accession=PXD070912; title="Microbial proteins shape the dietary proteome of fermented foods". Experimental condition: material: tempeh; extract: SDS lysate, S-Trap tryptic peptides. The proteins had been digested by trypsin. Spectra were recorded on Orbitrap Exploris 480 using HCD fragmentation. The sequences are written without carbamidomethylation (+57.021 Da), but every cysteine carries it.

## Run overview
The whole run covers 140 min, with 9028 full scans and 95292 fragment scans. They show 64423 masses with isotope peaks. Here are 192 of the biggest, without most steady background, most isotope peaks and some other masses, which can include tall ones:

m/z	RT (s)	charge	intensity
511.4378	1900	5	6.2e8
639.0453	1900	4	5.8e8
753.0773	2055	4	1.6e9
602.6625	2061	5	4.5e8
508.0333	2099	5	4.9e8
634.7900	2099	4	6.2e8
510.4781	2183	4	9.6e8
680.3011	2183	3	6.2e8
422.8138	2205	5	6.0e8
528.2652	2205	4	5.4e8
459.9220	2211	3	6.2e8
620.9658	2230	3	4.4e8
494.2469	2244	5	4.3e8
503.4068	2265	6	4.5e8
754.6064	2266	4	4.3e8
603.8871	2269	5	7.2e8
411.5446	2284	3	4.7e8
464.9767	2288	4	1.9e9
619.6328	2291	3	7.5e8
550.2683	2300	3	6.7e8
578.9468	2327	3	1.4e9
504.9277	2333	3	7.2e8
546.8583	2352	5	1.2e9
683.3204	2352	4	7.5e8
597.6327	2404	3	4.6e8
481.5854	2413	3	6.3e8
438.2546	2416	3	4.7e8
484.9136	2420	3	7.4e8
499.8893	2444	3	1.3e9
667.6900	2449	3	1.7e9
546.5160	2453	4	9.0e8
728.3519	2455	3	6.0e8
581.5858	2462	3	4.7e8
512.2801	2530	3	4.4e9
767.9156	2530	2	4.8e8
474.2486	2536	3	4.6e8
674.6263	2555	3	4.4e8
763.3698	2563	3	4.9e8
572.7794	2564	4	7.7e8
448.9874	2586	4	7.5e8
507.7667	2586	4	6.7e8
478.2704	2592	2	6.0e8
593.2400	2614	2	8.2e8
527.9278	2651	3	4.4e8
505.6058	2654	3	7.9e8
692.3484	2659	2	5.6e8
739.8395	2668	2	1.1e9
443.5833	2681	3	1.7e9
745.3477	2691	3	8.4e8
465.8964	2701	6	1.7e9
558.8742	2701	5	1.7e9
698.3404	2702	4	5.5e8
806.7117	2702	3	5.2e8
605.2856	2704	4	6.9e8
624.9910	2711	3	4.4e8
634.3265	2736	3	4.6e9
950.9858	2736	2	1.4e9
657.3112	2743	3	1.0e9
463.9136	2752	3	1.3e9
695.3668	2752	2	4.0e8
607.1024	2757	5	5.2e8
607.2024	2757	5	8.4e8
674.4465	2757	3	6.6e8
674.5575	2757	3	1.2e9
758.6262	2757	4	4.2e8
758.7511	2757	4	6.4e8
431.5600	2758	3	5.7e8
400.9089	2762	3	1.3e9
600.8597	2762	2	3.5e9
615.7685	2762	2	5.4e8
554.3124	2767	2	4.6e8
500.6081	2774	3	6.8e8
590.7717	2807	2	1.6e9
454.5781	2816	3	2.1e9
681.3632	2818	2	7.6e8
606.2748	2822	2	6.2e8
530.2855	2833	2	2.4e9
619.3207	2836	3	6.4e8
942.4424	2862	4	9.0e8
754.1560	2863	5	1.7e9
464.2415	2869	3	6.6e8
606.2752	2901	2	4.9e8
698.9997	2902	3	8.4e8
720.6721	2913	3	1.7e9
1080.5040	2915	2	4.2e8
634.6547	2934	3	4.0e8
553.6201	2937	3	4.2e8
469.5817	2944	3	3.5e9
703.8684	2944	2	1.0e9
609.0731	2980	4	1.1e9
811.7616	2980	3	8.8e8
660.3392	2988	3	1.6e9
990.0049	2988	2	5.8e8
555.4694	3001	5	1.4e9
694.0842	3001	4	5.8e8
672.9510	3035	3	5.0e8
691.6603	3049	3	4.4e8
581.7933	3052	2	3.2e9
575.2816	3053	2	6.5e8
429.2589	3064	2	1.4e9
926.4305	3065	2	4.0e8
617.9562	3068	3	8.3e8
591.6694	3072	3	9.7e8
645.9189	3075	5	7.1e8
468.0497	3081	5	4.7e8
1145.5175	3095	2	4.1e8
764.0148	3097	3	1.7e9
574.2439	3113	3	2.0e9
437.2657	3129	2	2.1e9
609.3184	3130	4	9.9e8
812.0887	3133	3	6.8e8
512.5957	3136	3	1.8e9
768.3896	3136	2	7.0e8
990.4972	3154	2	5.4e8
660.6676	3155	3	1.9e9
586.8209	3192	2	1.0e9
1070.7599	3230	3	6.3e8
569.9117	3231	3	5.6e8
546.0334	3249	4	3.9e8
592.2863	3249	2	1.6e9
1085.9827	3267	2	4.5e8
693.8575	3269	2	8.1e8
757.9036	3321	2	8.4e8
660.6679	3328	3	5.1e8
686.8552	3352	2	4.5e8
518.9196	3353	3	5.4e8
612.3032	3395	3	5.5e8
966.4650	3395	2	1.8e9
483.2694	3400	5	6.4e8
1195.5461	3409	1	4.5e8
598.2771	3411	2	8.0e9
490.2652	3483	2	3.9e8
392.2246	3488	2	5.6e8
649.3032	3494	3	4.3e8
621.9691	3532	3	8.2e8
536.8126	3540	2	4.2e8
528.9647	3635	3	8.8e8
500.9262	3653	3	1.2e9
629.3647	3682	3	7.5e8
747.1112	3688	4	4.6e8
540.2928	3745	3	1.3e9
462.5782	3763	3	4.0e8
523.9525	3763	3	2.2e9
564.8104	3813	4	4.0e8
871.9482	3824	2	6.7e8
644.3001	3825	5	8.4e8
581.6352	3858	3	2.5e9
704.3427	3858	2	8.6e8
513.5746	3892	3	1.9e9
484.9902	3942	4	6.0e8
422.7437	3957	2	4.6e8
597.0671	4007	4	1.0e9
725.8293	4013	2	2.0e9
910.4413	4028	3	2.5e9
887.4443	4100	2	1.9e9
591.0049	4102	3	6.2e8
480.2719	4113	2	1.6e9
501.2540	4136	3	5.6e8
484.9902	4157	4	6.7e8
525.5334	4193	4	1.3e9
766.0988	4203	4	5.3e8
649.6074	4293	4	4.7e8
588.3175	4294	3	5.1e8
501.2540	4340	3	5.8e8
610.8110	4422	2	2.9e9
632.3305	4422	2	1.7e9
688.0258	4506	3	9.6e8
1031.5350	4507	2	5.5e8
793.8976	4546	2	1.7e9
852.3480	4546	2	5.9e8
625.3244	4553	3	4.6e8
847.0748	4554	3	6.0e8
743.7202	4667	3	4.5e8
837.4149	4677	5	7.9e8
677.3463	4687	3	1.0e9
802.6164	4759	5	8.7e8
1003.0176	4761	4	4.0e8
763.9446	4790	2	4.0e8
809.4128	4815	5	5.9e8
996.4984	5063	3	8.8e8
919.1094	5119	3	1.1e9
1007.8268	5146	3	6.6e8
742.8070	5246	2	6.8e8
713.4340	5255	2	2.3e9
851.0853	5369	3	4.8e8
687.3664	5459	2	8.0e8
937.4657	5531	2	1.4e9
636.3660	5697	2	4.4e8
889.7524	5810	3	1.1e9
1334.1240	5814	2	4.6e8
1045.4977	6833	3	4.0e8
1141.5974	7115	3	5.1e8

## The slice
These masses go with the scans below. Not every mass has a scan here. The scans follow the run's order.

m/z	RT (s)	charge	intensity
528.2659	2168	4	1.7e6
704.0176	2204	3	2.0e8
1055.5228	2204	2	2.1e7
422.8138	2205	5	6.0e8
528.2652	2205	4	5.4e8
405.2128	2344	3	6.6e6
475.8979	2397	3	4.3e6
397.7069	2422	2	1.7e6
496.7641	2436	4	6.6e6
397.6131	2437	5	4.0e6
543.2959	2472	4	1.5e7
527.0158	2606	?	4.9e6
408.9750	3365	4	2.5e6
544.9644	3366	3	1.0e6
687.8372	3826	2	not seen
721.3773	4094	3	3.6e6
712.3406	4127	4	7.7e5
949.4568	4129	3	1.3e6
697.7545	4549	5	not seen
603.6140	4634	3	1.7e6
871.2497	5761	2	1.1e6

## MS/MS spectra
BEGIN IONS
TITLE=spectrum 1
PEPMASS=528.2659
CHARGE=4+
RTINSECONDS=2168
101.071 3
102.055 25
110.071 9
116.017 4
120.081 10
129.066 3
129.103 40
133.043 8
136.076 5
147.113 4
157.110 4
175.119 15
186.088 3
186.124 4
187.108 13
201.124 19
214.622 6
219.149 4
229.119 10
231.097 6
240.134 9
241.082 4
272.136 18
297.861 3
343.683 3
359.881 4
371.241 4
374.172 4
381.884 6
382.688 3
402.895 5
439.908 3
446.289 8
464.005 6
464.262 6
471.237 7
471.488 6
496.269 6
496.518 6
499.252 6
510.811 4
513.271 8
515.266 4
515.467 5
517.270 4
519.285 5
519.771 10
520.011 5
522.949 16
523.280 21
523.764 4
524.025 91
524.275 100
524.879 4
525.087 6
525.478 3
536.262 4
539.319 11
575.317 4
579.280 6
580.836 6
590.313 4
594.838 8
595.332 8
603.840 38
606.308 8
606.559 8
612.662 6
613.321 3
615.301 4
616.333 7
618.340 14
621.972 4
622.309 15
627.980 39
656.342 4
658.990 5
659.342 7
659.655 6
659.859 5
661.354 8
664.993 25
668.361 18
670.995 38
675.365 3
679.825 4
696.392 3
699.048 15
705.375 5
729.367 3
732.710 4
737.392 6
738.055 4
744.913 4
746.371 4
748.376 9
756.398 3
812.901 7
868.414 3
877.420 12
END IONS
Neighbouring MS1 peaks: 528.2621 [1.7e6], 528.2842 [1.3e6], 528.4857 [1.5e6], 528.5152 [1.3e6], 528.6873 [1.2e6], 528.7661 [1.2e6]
Explained peaks: imm(E) (102.055) | imm(C(cam)) (133.043) | y1-18 (157.110) | y1 (175.119) | a2 (201.124) | b2 (229.119) | y7^3 (297.861) | y9^3 (359.881) | y10^3 (402.895) | y7^2 (446.289) | y15^4 (471.237) | y15^4 13C (471.488) | y12^3 (499.252) | y8^2 (510.811) | parent-18^4 (523.764) | y9^2 (539.319) | y10-18^2 (594.838) | y10-17^2 (595.332) | y10^2 (603.840) | b5 (615.301) | y15^3 (627.980) | y11^2 (668.361) | y16^3 (670.995) | y12^2 (748.376) | y13^2 (812.901) | y14-18^2 (868.414) | y14^2 (877.420)
Candidates:
1) VEKEECEEGEIPRPRPR (prob. 0.99)

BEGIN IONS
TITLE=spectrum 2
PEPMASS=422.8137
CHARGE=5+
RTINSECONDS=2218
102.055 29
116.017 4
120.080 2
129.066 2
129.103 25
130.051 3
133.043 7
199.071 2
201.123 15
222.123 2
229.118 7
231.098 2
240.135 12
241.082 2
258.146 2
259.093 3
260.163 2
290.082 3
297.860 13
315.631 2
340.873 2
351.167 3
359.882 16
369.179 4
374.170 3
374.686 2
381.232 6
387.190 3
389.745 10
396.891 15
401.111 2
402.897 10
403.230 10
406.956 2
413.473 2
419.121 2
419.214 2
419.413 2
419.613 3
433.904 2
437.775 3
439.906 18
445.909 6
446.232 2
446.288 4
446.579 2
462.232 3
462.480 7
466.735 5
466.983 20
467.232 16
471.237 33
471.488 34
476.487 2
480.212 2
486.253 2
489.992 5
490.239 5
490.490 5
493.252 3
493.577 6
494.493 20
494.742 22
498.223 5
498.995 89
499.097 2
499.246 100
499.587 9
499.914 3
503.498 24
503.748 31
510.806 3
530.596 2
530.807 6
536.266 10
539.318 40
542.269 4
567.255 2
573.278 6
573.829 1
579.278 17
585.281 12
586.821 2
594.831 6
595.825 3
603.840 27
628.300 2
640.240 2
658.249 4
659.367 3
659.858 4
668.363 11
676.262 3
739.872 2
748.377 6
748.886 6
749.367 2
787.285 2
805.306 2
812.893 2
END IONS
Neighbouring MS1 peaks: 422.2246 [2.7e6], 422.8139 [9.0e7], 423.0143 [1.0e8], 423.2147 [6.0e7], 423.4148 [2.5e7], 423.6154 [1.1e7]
Same neutral mass as scan 1, at another charge. The peaks in common include scan 1's y9^2, y9^3, y10^2, y10^3, y11^2, y12^2, y12^3 and y13^2.
Explained peaks: imm(E) (102.055) | imm(C(cam)) (133.043) | a2 (201.123) | b2 (229.118) | y6^3 (260.163) | y7^3 (297.860) | y8^3 (340.873) | y9^3 (359.882) | int(EKE-18) (369.179) | y6-17^2 (381.232) | int(EKE) (387.190) | y6^2 (389.745) | int(EEC-18) (401.111) | y10^3 (402.897) | y10^3 13C (403.230) | int(EEC) (419.121) | parent-18^5 (419.214) | parent-17^5 (419.413) | parent-17^5 13C (419.613) | y7-17^2 (437.775) | y11^3 (445.909) | y7^2 (446.288) | b4 (486.253) | y12^3 (499.246) | y8^2 (510.806) | y9-17^2 (530.807) | y9^2 (539.318) | y13^3 (542.269) | y14^3 (585.281) | y10-18^2 (594.831) | y10^2 (603.840) | y11-17^2 (659.858) | y11^2 (668.363) | y12-17^2 (739.872) | y12^2 (748.377) | y13^2 (812.893)
Candidates:
1) VEKEECEEGEIPRPRPR (prob. 0.99)

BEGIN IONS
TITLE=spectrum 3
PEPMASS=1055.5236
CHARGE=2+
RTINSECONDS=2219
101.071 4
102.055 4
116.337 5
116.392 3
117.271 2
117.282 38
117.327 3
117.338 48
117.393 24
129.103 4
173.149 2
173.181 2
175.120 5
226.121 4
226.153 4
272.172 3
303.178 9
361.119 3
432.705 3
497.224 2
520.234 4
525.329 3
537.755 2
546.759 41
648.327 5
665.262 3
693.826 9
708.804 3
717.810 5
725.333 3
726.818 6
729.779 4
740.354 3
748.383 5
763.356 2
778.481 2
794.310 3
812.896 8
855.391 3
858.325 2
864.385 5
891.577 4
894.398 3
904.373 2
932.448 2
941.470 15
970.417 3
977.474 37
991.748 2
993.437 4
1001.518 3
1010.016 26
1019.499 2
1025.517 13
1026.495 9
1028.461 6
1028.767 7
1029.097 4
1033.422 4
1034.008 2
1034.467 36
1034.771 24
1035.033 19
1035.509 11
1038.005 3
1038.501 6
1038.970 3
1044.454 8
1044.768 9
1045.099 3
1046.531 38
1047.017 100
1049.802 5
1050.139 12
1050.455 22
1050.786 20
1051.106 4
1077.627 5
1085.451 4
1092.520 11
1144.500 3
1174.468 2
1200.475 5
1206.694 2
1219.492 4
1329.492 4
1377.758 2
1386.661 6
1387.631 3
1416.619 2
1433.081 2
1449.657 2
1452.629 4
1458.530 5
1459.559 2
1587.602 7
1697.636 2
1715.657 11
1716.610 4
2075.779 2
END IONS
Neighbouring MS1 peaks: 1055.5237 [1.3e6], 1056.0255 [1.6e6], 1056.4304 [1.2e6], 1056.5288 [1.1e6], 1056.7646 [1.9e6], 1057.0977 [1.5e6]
Same neutral mass as scan 1, at another charge. The peaks in common include scan 1's y1, y12^2 and y13^2.
Explained peaks: imm(E) (102.055) | y1 (175.120) | y2 (272.172) | y4 (525.329) | y12^2 (748.383) | y6 (778.481) | y13^2 (812.896) | y7 (891.577) | b7 (904.373) | y15-18^2 (932.448) | y15^2 (941.470) | b8 (1033.422) | parent-18^2 (1046.531) | parent-17^2 (1047.017) | y9 (1077.627) | y10 (1206.694) | b10 (1219.492)
Candidates:
1) VEKEECEEGEIPRPRPR (prob. 0.95)

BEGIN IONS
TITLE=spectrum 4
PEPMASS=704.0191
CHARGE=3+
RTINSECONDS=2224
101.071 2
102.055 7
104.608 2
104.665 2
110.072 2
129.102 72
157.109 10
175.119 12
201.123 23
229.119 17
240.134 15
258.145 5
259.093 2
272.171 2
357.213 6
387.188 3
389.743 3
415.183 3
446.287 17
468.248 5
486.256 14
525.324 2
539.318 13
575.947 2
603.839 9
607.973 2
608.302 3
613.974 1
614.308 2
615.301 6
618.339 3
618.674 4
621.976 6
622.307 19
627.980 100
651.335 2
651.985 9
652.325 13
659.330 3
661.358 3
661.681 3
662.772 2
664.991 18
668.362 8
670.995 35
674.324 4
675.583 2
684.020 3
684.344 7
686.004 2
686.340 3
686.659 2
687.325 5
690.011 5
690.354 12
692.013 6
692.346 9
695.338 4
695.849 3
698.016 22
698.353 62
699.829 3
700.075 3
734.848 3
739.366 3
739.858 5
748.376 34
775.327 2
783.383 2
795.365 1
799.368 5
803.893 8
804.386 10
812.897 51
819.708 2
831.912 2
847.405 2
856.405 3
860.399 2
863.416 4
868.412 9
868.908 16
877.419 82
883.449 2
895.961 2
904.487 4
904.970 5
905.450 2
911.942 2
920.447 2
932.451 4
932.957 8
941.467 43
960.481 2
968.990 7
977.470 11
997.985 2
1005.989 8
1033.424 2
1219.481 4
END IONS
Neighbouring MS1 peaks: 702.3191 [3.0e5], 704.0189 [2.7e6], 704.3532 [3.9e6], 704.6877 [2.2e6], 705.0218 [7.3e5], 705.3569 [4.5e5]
The same neutral mass as scan 1, in a different charge state. Recurring here: scan 1's y9^2, y10^2, y11^2, y12^2, y13^2, y14^2, y15^3 and y16^3.
Explained peaks: imm(E) (102.055) | y1-18 (157.109) | y1 (175.119) | a2 (201.123) | b2 (229.119) | int(EK-18) (240.134) | int(EK) (258.145) | int(EE) (259.093) | y2 (272.171) | b3 (357.213) | int(EKE) (387.188) | y6^2 (389.743) | y7^2 (446.287) | b4-18 (468.248) | b4 (486.256) | y4 (525.324) | y9^2 (539.318) | y10^2 (603.839) | b5 (615.301) | y15^3 (627.980) | y11^2 (668.362) | y16^3 (670.995) | parent-18^3 (698.016) | y12-18^2 (739.366) | y12-17^2 (739.858) | y12^2 (748.376) | b6 (775.327) | y13-18^2 (803.893) | y13-17^2 (804.386) | y13^2 (812.897) | y14-18^2 (868.412) | y14-17^2 (868.908) | y14^2 (877.419) | y15-17^2 (932.957) | y15^2 (941.467) | y16^2 (1005.989) | b8 (1033.424) | b10 (1219.481)
Candidates:
1) VEKEECEEGEIPRPRPR (prob. 0.99)

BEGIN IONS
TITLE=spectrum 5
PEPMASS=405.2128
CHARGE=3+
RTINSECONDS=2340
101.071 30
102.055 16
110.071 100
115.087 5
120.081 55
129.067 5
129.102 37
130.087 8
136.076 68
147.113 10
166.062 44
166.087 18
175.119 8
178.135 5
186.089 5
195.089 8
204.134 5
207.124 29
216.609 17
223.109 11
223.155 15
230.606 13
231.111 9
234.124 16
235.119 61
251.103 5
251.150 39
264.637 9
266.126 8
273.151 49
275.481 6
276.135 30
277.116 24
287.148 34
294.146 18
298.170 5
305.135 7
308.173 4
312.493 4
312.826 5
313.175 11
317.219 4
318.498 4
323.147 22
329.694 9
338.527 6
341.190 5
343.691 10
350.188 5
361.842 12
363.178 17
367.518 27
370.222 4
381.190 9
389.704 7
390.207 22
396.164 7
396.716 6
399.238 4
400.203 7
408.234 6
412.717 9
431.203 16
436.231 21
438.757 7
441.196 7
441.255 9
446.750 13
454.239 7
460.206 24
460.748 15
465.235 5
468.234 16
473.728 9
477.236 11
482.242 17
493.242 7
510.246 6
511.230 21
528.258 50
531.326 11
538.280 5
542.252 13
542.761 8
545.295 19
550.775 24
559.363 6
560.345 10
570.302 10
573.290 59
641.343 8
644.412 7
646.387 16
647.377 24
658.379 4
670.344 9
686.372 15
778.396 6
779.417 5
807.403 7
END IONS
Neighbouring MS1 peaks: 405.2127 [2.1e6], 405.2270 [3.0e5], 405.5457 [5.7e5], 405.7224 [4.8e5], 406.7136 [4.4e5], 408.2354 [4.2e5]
Explained peaks: imm(Q) (101.071) | imm(H) (110.071) | imm(F) (120.081) | y1 (166.087) | a2 (223.155) | b2 (251.150) | y4^2 (264.637) | y2-18 (276.135) | y2-17 (277.116) | b5^2 (287.148) | y2 (294.146) | b3 (308.173) | int(HGQ) (323.147) | b6^2 (343.691) | int(PHQ) (363.178) | y9^3 (367.518) | y6-17^2 (381.190) | y6^2 (389.704) | a4 (408.234) | y3 (431.203) | b4 (436.231) | int(HGQH) (460.206) | b8^2 (460.748) | y8-17^2 (473.728) | y8^2 (482.242) | y4-18 (510.246) | y4-17 (511.230) | y4 (528.258) | a5 (545.295) | y9^2 (550.775) | b5 (573.290) | y5 (641.343) | a6 (658.379) | b6 (686.372) | y6 (778.396)
Candidates:
1) IHGQHLPHQF (prob. 0.99)

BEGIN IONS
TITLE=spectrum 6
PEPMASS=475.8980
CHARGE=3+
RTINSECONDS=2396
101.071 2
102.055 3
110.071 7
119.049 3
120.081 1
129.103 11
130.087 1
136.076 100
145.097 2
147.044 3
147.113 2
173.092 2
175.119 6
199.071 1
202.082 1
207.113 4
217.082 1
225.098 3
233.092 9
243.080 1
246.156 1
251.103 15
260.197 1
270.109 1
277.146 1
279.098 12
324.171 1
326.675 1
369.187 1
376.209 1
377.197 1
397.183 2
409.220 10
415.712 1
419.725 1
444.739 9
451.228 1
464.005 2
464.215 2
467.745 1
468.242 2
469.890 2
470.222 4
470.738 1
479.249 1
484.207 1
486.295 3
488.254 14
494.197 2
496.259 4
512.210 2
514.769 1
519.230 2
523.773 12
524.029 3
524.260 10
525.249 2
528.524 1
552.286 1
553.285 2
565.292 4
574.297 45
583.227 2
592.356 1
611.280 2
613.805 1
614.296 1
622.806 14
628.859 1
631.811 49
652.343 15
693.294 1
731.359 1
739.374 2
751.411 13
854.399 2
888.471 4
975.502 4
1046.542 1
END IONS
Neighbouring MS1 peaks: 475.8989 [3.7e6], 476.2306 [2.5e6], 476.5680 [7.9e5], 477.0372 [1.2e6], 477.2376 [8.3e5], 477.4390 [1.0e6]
Explained peaks: imm(H) (110.071) | imm(Y) (136.076) | int(TA-28) (145.097) | int(TA) (173.092) | y1 (175.119) | int(DT-18) (199.071) | int(DT) (217.082) | int(SH) (225.098) | y2 (246.156) | a2 (251.103) | b2 (279.098) | y5^2 (326.675) | y6^2 (376.209) | int(TASH) (397.183) | y3 (409.220) | y7^2 (444.739) | parent-18^3 (469.890) | parent-17^3 (470.222) | y8-18^2 (479.249) | y8^2 (488.254) | y9-18^2 (514.769) | y9^2 (523.773) | y10-18^2 (565.292) | y10^2 (574.297) | y11-18^2 (622.806) | y11^2 (631.811) | y5 (652.343) | y6 (751.411) | y7 (888.471) | y8 (975.502) | y9 (1046.542)
Candidates:
1) YDTASHVKDYAR (prob. 0.99)

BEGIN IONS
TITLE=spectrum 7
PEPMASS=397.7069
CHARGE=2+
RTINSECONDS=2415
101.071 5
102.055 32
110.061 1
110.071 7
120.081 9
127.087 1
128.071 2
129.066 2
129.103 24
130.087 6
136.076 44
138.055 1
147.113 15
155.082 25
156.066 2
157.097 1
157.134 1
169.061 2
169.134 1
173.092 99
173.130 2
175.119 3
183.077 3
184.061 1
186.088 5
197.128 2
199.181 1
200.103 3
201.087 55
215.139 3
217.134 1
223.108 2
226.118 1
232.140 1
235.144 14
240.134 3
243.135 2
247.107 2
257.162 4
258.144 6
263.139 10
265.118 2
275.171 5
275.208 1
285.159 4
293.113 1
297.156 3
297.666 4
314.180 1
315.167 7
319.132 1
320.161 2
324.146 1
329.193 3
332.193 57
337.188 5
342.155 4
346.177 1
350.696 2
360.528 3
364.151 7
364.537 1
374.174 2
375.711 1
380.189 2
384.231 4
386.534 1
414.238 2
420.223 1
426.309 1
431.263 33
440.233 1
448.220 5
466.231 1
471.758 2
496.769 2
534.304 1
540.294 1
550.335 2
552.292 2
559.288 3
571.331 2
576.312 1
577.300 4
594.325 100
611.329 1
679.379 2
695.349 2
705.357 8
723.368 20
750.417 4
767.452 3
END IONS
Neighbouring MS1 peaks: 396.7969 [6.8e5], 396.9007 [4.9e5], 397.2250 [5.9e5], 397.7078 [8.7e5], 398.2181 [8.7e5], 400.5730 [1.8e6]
Explained peaks: imm(Q) (101.071) | imm(E) (102.055) | y1-18 (129.103) | y1-17 (130.087) | imm(Y) (136.076) | y1 (147.113) | int(VG) (157.097) | a2 (173.092) | b2-18 (183.077) | int(GQ) (186.088) | b2 (201.087) | int(YV-28) (235.144) | y2-18 (257.162) | y2-17 (258.144) | int(YV) (263.139) | int(EY-28) (265.118) | y2 (275.171) | int(EY) (293.113) | y5^2 (297.666) | y3-18 (314.180) | y3-17 (315.167) | int(YVG) (320.161) | y3 (332.193) | b3 (364.151) | y4-17 (414.238) | y4 (431.263) | int(YVGQ) (448.220) | y5-17 (577.300) | y5 (594.325) | y6-18 (705.357) | y6 (723.368)
Candidates:
1) AEYVGQK (prob. 0.99)

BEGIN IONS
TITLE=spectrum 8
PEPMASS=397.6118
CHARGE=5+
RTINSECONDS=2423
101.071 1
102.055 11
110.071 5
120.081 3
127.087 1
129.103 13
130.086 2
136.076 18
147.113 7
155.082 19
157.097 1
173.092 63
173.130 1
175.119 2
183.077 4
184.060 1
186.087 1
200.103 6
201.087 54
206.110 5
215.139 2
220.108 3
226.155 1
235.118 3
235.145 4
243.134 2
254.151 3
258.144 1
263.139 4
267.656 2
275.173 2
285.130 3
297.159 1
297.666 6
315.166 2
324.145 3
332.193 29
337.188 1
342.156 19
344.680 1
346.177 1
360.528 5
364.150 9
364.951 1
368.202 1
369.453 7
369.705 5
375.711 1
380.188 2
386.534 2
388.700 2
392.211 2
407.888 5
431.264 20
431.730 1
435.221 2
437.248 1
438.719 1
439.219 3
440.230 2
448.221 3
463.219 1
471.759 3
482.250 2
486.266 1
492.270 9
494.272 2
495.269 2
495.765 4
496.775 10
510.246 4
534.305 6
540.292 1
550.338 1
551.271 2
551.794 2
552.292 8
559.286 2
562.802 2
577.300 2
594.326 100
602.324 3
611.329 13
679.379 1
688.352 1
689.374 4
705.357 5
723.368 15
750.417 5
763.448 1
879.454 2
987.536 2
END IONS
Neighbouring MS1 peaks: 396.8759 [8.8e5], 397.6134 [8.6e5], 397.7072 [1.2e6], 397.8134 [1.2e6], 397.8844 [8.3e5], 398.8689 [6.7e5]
Explained peaks: imm(H) (110.071) | imm(F) (120.081) | imm(Y) (136.076) | y1 (175.119) | b4^2 (220.108) | y4^2 (267.656) | b3-18 (324.145) | b3 (342.156) | y10^3 (407.888) | y3 (437.248) | a5 (482.250) | y13^3 (492.270) | y8^2 (494.272) | b5 (510.246) | y4 (534.305) | y9^2 (562.802) | y10-18^2 (602.324) | y10^2 (611.329) | y12^2 (689.374) | y6 (763.448) | y8 (987.536)
Candidates:
1) HFGPAPGVPHSHTKPYVR (prob. 0.99)
Looks chimeric with: AQLEAEFQKK (3+), giving y1 (147.113) | b2 (200.103) | y4 (550.338) | y5 (679.379) | y6 (750.417) | y7 (879.454)

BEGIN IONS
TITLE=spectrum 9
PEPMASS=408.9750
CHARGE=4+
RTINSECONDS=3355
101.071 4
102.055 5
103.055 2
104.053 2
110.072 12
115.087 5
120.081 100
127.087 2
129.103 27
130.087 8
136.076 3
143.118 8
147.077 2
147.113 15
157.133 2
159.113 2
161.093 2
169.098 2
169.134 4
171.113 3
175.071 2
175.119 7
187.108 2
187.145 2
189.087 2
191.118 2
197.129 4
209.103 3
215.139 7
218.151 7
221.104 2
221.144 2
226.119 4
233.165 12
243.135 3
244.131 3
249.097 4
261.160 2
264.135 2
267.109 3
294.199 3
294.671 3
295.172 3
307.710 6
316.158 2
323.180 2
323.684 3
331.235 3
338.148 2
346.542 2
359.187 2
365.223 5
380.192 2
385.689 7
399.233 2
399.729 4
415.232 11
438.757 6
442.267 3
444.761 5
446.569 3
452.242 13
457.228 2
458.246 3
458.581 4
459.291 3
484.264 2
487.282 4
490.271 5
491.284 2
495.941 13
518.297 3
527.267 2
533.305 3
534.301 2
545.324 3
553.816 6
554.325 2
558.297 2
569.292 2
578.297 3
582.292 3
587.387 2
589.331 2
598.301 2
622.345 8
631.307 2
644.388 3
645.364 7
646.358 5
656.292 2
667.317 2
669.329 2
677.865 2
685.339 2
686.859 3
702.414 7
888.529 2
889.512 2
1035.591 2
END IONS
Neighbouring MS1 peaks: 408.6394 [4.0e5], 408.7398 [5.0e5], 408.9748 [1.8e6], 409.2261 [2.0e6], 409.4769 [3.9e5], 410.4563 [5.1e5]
Explained peaks: imm(Q) (101.071) | imm(E) (102.055) | imm(H) (110.072) | imm(F) (120.081) | y1-18 (129.103) | y1-17 (130.087) | y1 (147.113) | int(SV-28) (159.113) | int(SV-18) (169.098) | int(SV) (187.108) | int(HA) (209.103) | int(LE-28) (215.139) | y2 (218.151) | a2 (233.165) | int(LE) (243.135) | int(DK) (244.131) | int(EH-18) (249.097) | b2 (261.160) | b4^2 (264.135) | int(EH) (267.109) | y5^2 (294.199) | y3 (331.235) | int(EHA) (338.148) | int(LEH) (380.192) | y11^3 (415.232) | y4-17 (442.267) | y8^2 (444.761) | b8-18^2 (457.228) | y12^3 (458.246) | y12^3 13C (458.581) | y4 (459.291) | y13^3 (495.941) | y9^2 (518.297) | b4 (527.267) | y10^2 (553.816) | y5 (587.387) | b5 (598.301) | y11^2 (622.345) | y12-18^2 (677.865) | y12^2 (686.859) | y6 (702.414) | y9 (1035.591)
Candidates:
1) FLEHAFSVDKQIAK (prob. 0.99)

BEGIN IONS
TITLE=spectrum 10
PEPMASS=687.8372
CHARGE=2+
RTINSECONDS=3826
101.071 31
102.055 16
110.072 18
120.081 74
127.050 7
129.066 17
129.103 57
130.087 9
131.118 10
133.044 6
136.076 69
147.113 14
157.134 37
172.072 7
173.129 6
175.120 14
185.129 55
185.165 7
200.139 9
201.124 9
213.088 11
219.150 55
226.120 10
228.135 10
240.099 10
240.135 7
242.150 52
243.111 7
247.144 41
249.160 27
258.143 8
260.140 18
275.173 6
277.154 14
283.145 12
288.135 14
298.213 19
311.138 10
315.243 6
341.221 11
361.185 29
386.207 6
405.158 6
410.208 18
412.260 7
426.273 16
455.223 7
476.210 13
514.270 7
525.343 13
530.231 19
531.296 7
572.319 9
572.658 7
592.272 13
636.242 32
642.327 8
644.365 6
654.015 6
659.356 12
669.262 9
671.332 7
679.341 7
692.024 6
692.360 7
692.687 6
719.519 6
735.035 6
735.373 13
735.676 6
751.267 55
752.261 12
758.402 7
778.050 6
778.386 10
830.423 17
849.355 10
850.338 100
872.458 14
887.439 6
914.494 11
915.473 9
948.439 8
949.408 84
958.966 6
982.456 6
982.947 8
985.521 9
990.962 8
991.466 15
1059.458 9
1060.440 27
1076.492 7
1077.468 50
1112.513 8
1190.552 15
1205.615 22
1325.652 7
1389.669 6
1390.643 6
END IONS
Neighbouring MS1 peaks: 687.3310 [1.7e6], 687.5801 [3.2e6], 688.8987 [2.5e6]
Explained peaks: no ion series assigned
Candidates: no reliable match

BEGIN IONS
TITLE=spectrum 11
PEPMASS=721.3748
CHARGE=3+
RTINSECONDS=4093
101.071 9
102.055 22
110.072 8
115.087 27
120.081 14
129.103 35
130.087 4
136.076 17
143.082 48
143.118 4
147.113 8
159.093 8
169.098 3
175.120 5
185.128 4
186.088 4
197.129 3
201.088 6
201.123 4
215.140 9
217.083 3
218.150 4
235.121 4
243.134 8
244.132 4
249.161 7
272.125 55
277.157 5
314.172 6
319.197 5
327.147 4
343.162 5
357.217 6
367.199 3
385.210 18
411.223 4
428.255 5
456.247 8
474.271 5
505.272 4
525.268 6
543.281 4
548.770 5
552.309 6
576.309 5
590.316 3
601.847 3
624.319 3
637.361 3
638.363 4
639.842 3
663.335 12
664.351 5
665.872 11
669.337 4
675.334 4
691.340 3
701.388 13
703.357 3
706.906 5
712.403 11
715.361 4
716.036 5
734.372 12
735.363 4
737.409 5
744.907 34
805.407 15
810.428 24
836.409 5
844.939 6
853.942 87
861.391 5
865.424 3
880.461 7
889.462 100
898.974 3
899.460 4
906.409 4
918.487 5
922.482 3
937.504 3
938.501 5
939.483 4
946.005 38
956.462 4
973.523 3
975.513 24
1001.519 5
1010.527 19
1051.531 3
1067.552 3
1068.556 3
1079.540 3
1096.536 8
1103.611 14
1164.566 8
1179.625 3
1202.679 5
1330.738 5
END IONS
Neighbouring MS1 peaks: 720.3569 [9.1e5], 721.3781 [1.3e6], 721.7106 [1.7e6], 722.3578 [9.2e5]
Explained peaks: imm(E) (102.055) | a2 (115.087) | y1-18 (129.103) | y1-17 (130.087) | b2 (143.082) | y1 (147.113) | int(LA) (185.128) | int(AE) (201.088) | y2-17 (201.123) | int(EL-28) (215.140) | y2 (218.150) | int(EL) (243.134) | a3 (244.132) | b3 (272.125) | int(AEL) (314.172) | y3 (319.197) | a4 (357.217) | b4-18 (367.199) | b4 (385.210) | a5 (428.255) | b5 (456.247) | b6-18 (525.268) | b6 (543.281) | y12^2 (552.309) | y13^2 (601.847) | y14^2 (637.361) | y7 (663.335) | y15^2 (665.872) | y16^2 (701.388) | y8 (734.372) | y17^2 (744.907) | y9 (805.407) | y18^2 (810.428) | y19-18^2 (844.939) | y19^2 (853.942) | y20-18^2 (880.461) | y20^2 (889.462) | y10 (918.487) | y21^2 (946.005) | y11 (975.513) | y22-18^2 (1001.519) | y22^2 (1010.527) | y12 (1103.611) | y13 (1202.679) | y15 (1330.738)
Candidates:
1) AAELASMSAGAVKGLAASAGETAK (prob. 0.99)

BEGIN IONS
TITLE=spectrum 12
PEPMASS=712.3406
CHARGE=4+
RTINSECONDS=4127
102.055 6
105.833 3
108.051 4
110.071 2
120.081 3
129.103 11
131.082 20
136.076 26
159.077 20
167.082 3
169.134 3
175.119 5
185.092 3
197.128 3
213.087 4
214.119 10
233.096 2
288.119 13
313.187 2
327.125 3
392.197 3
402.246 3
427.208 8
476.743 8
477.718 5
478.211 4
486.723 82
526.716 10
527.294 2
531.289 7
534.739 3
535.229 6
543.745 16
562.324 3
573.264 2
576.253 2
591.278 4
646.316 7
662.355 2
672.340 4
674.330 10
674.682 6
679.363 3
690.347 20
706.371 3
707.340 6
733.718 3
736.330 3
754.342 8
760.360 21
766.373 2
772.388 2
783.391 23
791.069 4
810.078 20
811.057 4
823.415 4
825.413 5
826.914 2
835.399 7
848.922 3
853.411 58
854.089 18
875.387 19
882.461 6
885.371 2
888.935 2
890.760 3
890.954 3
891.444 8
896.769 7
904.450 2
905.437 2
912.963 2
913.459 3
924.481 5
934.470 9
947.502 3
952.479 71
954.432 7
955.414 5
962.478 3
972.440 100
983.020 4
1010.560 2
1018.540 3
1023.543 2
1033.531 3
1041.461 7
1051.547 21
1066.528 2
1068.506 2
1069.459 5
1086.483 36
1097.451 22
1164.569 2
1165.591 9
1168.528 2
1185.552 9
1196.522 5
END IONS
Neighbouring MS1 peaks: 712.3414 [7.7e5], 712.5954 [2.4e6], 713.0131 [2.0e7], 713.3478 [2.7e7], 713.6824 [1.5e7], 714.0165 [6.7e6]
Explained peaks: imm(E) (102.055) | a2 (131.082) | imm(Y) (136.076) | b2 (159.077) | y1 (175.119) | b3 (288.119) | y7^2 (392.197) | y10^2 (562.324) | y19^3 (679.363) | y20^3 (733.718) | y7-17 (766.373) | y7 (783.391) | y22^3 (791.069) | y23^3 (810.078) | y15^2 (826.914) | y8 (882.461) | y16^2 (890.954) | y25^3 (896.769) | y17^2 (947.502) | y18^2 (983.020) | y9 (1010.560) | y19^2 (1018.540)
Candidates:
1) SAEMGGDYAAIKEGNNDLKVPGWNGPR (prob. 0.90)
Looks chimeric with: VPAGTTYYVVNPDNDENLR (3+), giving b2 (197.128) | y3 (402.246) | y4 (531.289) | y5 (646.316) | b7 (690.347) | y6 (760.360) | b8 (853.411) | y7 (875.387) | b9 (952.479) | y8 (972.440) | b10 (1051.547) | y9 (1086.483) | b11 (1165.591) | y10 (1185.552)

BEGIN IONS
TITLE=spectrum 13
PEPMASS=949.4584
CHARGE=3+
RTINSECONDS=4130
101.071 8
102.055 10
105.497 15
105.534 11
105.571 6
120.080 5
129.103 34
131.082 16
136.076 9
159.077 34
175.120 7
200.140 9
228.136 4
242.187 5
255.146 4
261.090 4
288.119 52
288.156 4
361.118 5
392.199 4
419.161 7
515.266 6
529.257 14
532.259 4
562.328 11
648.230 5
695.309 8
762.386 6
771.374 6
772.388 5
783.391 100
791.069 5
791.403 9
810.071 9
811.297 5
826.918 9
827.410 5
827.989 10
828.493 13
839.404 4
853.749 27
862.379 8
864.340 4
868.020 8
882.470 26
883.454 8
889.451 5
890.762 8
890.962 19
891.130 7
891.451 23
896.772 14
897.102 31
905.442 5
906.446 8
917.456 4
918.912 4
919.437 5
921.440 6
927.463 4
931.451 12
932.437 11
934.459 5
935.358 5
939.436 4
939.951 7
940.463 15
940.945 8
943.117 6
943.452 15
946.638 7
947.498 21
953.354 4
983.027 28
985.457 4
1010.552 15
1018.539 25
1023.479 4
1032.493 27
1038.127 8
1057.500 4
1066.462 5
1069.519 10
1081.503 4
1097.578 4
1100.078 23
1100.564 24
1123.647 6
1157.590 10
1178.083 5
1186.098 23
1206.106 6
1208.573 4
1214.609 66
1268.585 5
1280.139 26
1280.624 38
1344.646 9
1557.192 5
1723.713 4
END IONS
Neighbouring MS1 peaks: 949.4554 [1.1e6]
The same neutral mass as scan 12, in a different charge state and at about the same time. The peaks in common include that scan's y9, y10^2, y15^2, y16^2, y17^2, y18^2, y19^2 and y25^3.
Explained peaks: imm(E) (102.055) | a2 (131.082) | imm(Y) (136.076) | b2 (159.077) | y1 (175.120) | int(IK) (242.187) | y2-17 (255.146) | int(EM) (261.090) | b3 (288.119) | int(MGGD) (361.118) | y7^2 (392.199) | b4 (419.161) | y10^2 (562.328) | b7 (648.230) | y14^2 (762.386) | y7 (783.391) | b8 (811.297) | y15^2 (826.918) | b17^2 (862.379) | y8 (882.470) | y16^2 (890.962) | y25^3 (896.772) | y25^3 13C (897.102) | b18^2 (918.912) | b10-18 (935.358) | parent-18^3 (943.452) | y17^2 (947.498) | b10 (953.354) | y18^2 (983.027) | y9 (1010.552) | y19^2 (1018.539) | b20-18^2 (1023.479) | b20^2 (1032.493) | b11 (1066.462) | y20^2 (1100.078) | y10 (1123.647) | y21^2 (1157.590) | y22^2 (1186.098) | y23-17^2 (1206.106) | y23^2 (1214.609) | y24^2 (1280.139) | y25^2 (1344.646) | b17 (1723.713)
Candidates:
1) SAEMGGDYAAIKEGNNDLKVPGWNGPR (prob. 0.99)

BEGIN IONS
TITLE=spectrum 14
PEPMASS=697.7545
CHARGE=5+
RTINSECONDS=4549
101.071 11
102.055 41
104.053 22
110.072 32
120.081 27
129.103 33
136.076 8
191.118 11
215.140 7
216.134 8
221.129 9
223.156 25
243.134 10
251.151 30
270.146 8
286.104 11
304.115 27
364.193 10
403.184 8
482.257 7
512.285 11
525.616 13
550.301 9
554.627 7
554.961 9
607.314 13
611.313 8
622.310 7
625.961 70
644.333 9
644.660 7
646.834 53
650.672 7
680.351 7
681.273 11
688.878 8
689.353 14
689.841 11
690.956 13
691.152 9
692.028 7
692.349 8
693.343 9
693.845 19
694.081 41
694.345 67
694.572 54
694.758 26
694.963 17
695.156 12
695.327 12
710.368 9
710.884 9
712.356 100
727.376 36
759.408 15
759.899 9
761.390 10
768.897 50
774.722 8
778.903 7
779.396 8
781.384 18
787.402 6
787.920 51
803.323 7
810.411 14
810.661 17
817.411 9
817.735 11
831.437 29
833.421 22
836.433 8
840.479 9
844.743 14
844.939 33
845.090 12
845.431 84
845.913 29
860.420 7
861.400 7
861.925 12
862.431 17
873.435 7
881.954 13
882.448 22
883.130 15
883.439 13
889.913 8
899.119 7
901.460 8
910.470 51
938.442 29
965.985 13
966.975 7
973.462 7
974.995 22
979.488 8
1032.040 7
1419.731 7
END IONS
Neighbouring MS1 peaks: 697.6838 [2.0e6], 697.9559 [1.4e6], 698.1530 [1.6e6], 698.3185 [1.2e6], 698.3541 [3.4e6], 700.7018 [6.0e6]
Explained peaks: imm(Q) (101.071) | imm(E) (102.055) | imm(M) (104.053) | imm(H) (110.072) | a2 (223.156) | y6^3 (243.134) | b2 (251.151) | y6^2 (364.193) | y4 (512.285) | y14^3 (525.616) | b5 (550.301) | y15^3 (554.627) | y15^3 13C (554.961) | b6 (607.314) | b11^2 (611.313) | b12^2 (646.834) | y12-17^2 (680.351) | y12^2 (688.878) | parent-17^5 (694.345) | b13^2 (712.356) | y6 (727.376) | b14-18^2 (759.899) | b14^2 (768.897) | y14-18^2 (778.903) | y14-17^2 (779.396) | y14^2 (787.920) | y15^2 (831.437) | b15^2 (833.421) | b24^3 (844.743) | b16^2 (861.925) | b16^2 13C (862.431) | y16-17^2 (873.435) | y16^2 (881.954) | b25^3 (882.448) | y24^3 (883.439) | y17-18^2 (901.460) | y17^2 (910.470) | y18-18^2 (965.985) | y18^2 (974.995)
Candidates:
1) HIEAVGMVRPMAMLEGTSPTHTGQLISQHKLD (prob. 0.99)

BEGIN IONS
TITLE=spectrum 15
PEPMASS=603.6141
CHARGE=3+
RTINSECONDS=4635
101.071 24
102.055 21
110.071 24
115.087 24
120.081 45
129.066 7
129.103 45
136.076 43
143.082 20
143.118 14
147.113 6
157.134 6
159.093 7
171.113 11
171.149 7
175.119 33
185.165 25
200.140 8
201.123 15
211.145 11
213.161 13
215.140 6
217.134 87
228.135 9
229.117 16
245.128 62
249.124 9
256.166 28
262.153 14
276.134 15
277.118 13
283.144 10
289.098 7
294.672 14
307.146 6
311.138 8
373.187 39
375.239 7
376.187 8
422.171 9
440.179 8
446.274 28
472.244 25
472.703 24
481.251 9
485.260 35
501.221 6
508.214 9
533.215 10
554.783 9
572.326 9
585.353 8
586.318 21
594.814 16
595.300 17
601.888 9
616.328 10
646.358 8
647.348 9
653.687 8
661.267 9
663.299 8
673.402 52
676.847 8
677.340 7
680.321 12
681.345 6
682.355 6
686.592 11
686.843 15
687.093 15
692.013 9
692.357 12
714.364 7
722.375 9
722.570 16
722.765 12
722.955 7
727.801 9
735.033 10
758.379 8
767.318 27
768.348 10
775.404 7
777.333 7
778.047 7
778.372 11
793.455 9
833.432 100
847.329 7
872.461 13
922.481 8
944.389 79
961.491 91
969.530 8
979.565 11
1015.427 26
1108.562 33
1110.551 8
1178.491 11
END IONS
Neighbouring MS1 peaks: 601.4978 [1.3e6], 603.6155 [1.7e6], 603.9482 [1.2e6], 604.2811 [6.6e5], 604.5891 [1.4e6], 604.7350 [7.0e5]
Explained peaks: imm(E) (102.055) | imm(H) (110.071) | a2 (115.087) | imm(F) (120.081) | y1-18 (129.103) | imm(Y) (136.076) | b2 (143.082) | y1 (147.113) | imm(W) (159.093) | b3 (256.166) | y2 (307.146) | int(VEF) (376.187) | int(EFY-18) (422.171) | int(EFY) (440.179) | y7^2 (472.703) | y4 (501.221) | y8^2 (508.214) | y5 (661.267) | y11^2 (727.801) | y12^2 (777.333) | y6 (847.329) | y7 (944.389) | y8 (1015.427) | y9 (1178.491)
Candidates:
1) AALVEFYAPWCGHCK (prob. 0.99)

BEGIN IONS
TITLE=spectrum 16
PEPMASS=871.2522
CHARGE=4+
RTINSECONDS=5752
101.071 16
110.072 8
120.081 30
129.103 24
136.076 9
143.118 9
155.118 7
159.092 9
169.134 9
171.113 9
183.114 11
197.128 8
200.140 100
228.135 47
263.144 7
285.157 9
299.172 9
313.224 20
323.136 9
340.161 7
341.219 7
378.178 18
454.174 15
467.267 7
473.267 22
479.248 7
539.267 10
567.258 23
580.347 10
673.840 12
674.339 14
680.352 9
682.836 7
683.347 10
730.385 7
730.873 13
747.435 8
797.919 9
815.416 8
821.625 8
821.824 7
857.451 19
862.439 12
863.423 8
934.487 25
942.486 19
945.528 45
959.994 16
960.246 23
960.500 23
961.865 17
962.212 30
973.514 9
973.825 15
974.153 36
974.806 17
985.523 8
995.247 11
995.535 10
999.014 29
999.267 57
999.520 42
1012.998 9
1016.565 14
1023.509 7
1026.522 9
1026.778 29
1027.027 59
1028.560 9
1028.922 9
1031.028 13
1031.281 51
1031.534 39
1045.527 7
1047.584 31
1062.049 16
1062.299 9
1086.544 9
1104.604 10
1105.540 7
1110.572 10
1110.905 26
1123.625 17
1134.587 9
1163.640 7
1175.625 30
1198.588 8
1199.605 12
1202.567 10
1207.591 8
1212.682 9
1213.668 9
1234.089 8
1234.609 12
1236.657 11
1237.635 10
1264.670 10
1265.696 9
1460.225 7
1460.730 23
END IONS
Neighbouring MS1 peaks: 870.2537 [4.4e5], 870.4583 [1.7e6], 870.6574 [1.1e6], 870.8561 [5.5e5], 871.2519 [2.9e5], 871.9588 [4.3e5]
Explained peaks: imm(F) (120.081) | y1-18 (129.103) | a2 (143.118) | b2 (171.113) | a3 (200.140) | b3 (228.135) | int(GGIG) (285.157) | a4 (313.224) | b4 (341.219) | y9^2 (473.267) | b7-18 (580.347) | y9 (945.528) | y28^3 (961.865) | y10 (1016.565) | y31^3 (1047.584) | y22^2 (1123.625) | y11 (1163.640) | y12 (1264.670)
Candidates:
1) IGGIGTVPVGRVETGVLKPGMVVTFAPTGLTTEVK with an M+1 precursor (prob. 0.90)

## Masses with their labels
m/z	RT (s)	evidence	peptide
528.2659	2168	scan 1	VEKEECEEGEIPRPRPR
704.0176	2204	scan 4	VEKEECEEGEIPRPRPR
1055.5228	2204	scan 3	VEKEECEEGEIPRPRPR
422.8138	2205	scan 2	VEKEECEEGEIPRPRPR
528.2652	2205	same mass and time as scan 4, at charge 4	VEKEECEEGEIPRPRPR
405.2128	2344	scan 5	IHGQHLPHQF
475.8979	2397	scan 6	YDTASHVKDYAR
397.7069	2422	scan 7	AEYVGQK
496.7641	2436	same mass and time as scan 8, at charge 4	HFGPAPGVPHSHTKPYVR
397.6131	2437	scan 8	HFGPAPGVPHSHTKPYVR
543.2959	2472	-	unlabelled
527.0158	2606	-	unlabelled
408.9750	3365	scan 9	FLEHAFSVDKQIAK
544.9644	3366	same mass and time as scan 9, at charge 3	FLEHAFSVDKQIAK
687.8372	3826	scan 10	unlabelled
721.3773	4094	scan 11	AAELASMSAGAVKGLAASAGETAK
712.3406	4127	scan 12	SAEMGGDYAAIKEGNNDLKVPGWNGPR
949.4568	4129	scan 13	SAEMGGDYAAIKEGNNDLKVPGWNGPR
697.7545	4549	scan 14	HIEAVGMVRPMAMLEGTSPTHTGQLISQHKLD
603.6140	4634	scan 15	AALVEFYAPWCGHCK
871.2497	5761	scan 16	IGGIGTVPVGRVETGVLKPGMVVTFAPTGLTTEVK with an M+1 precursor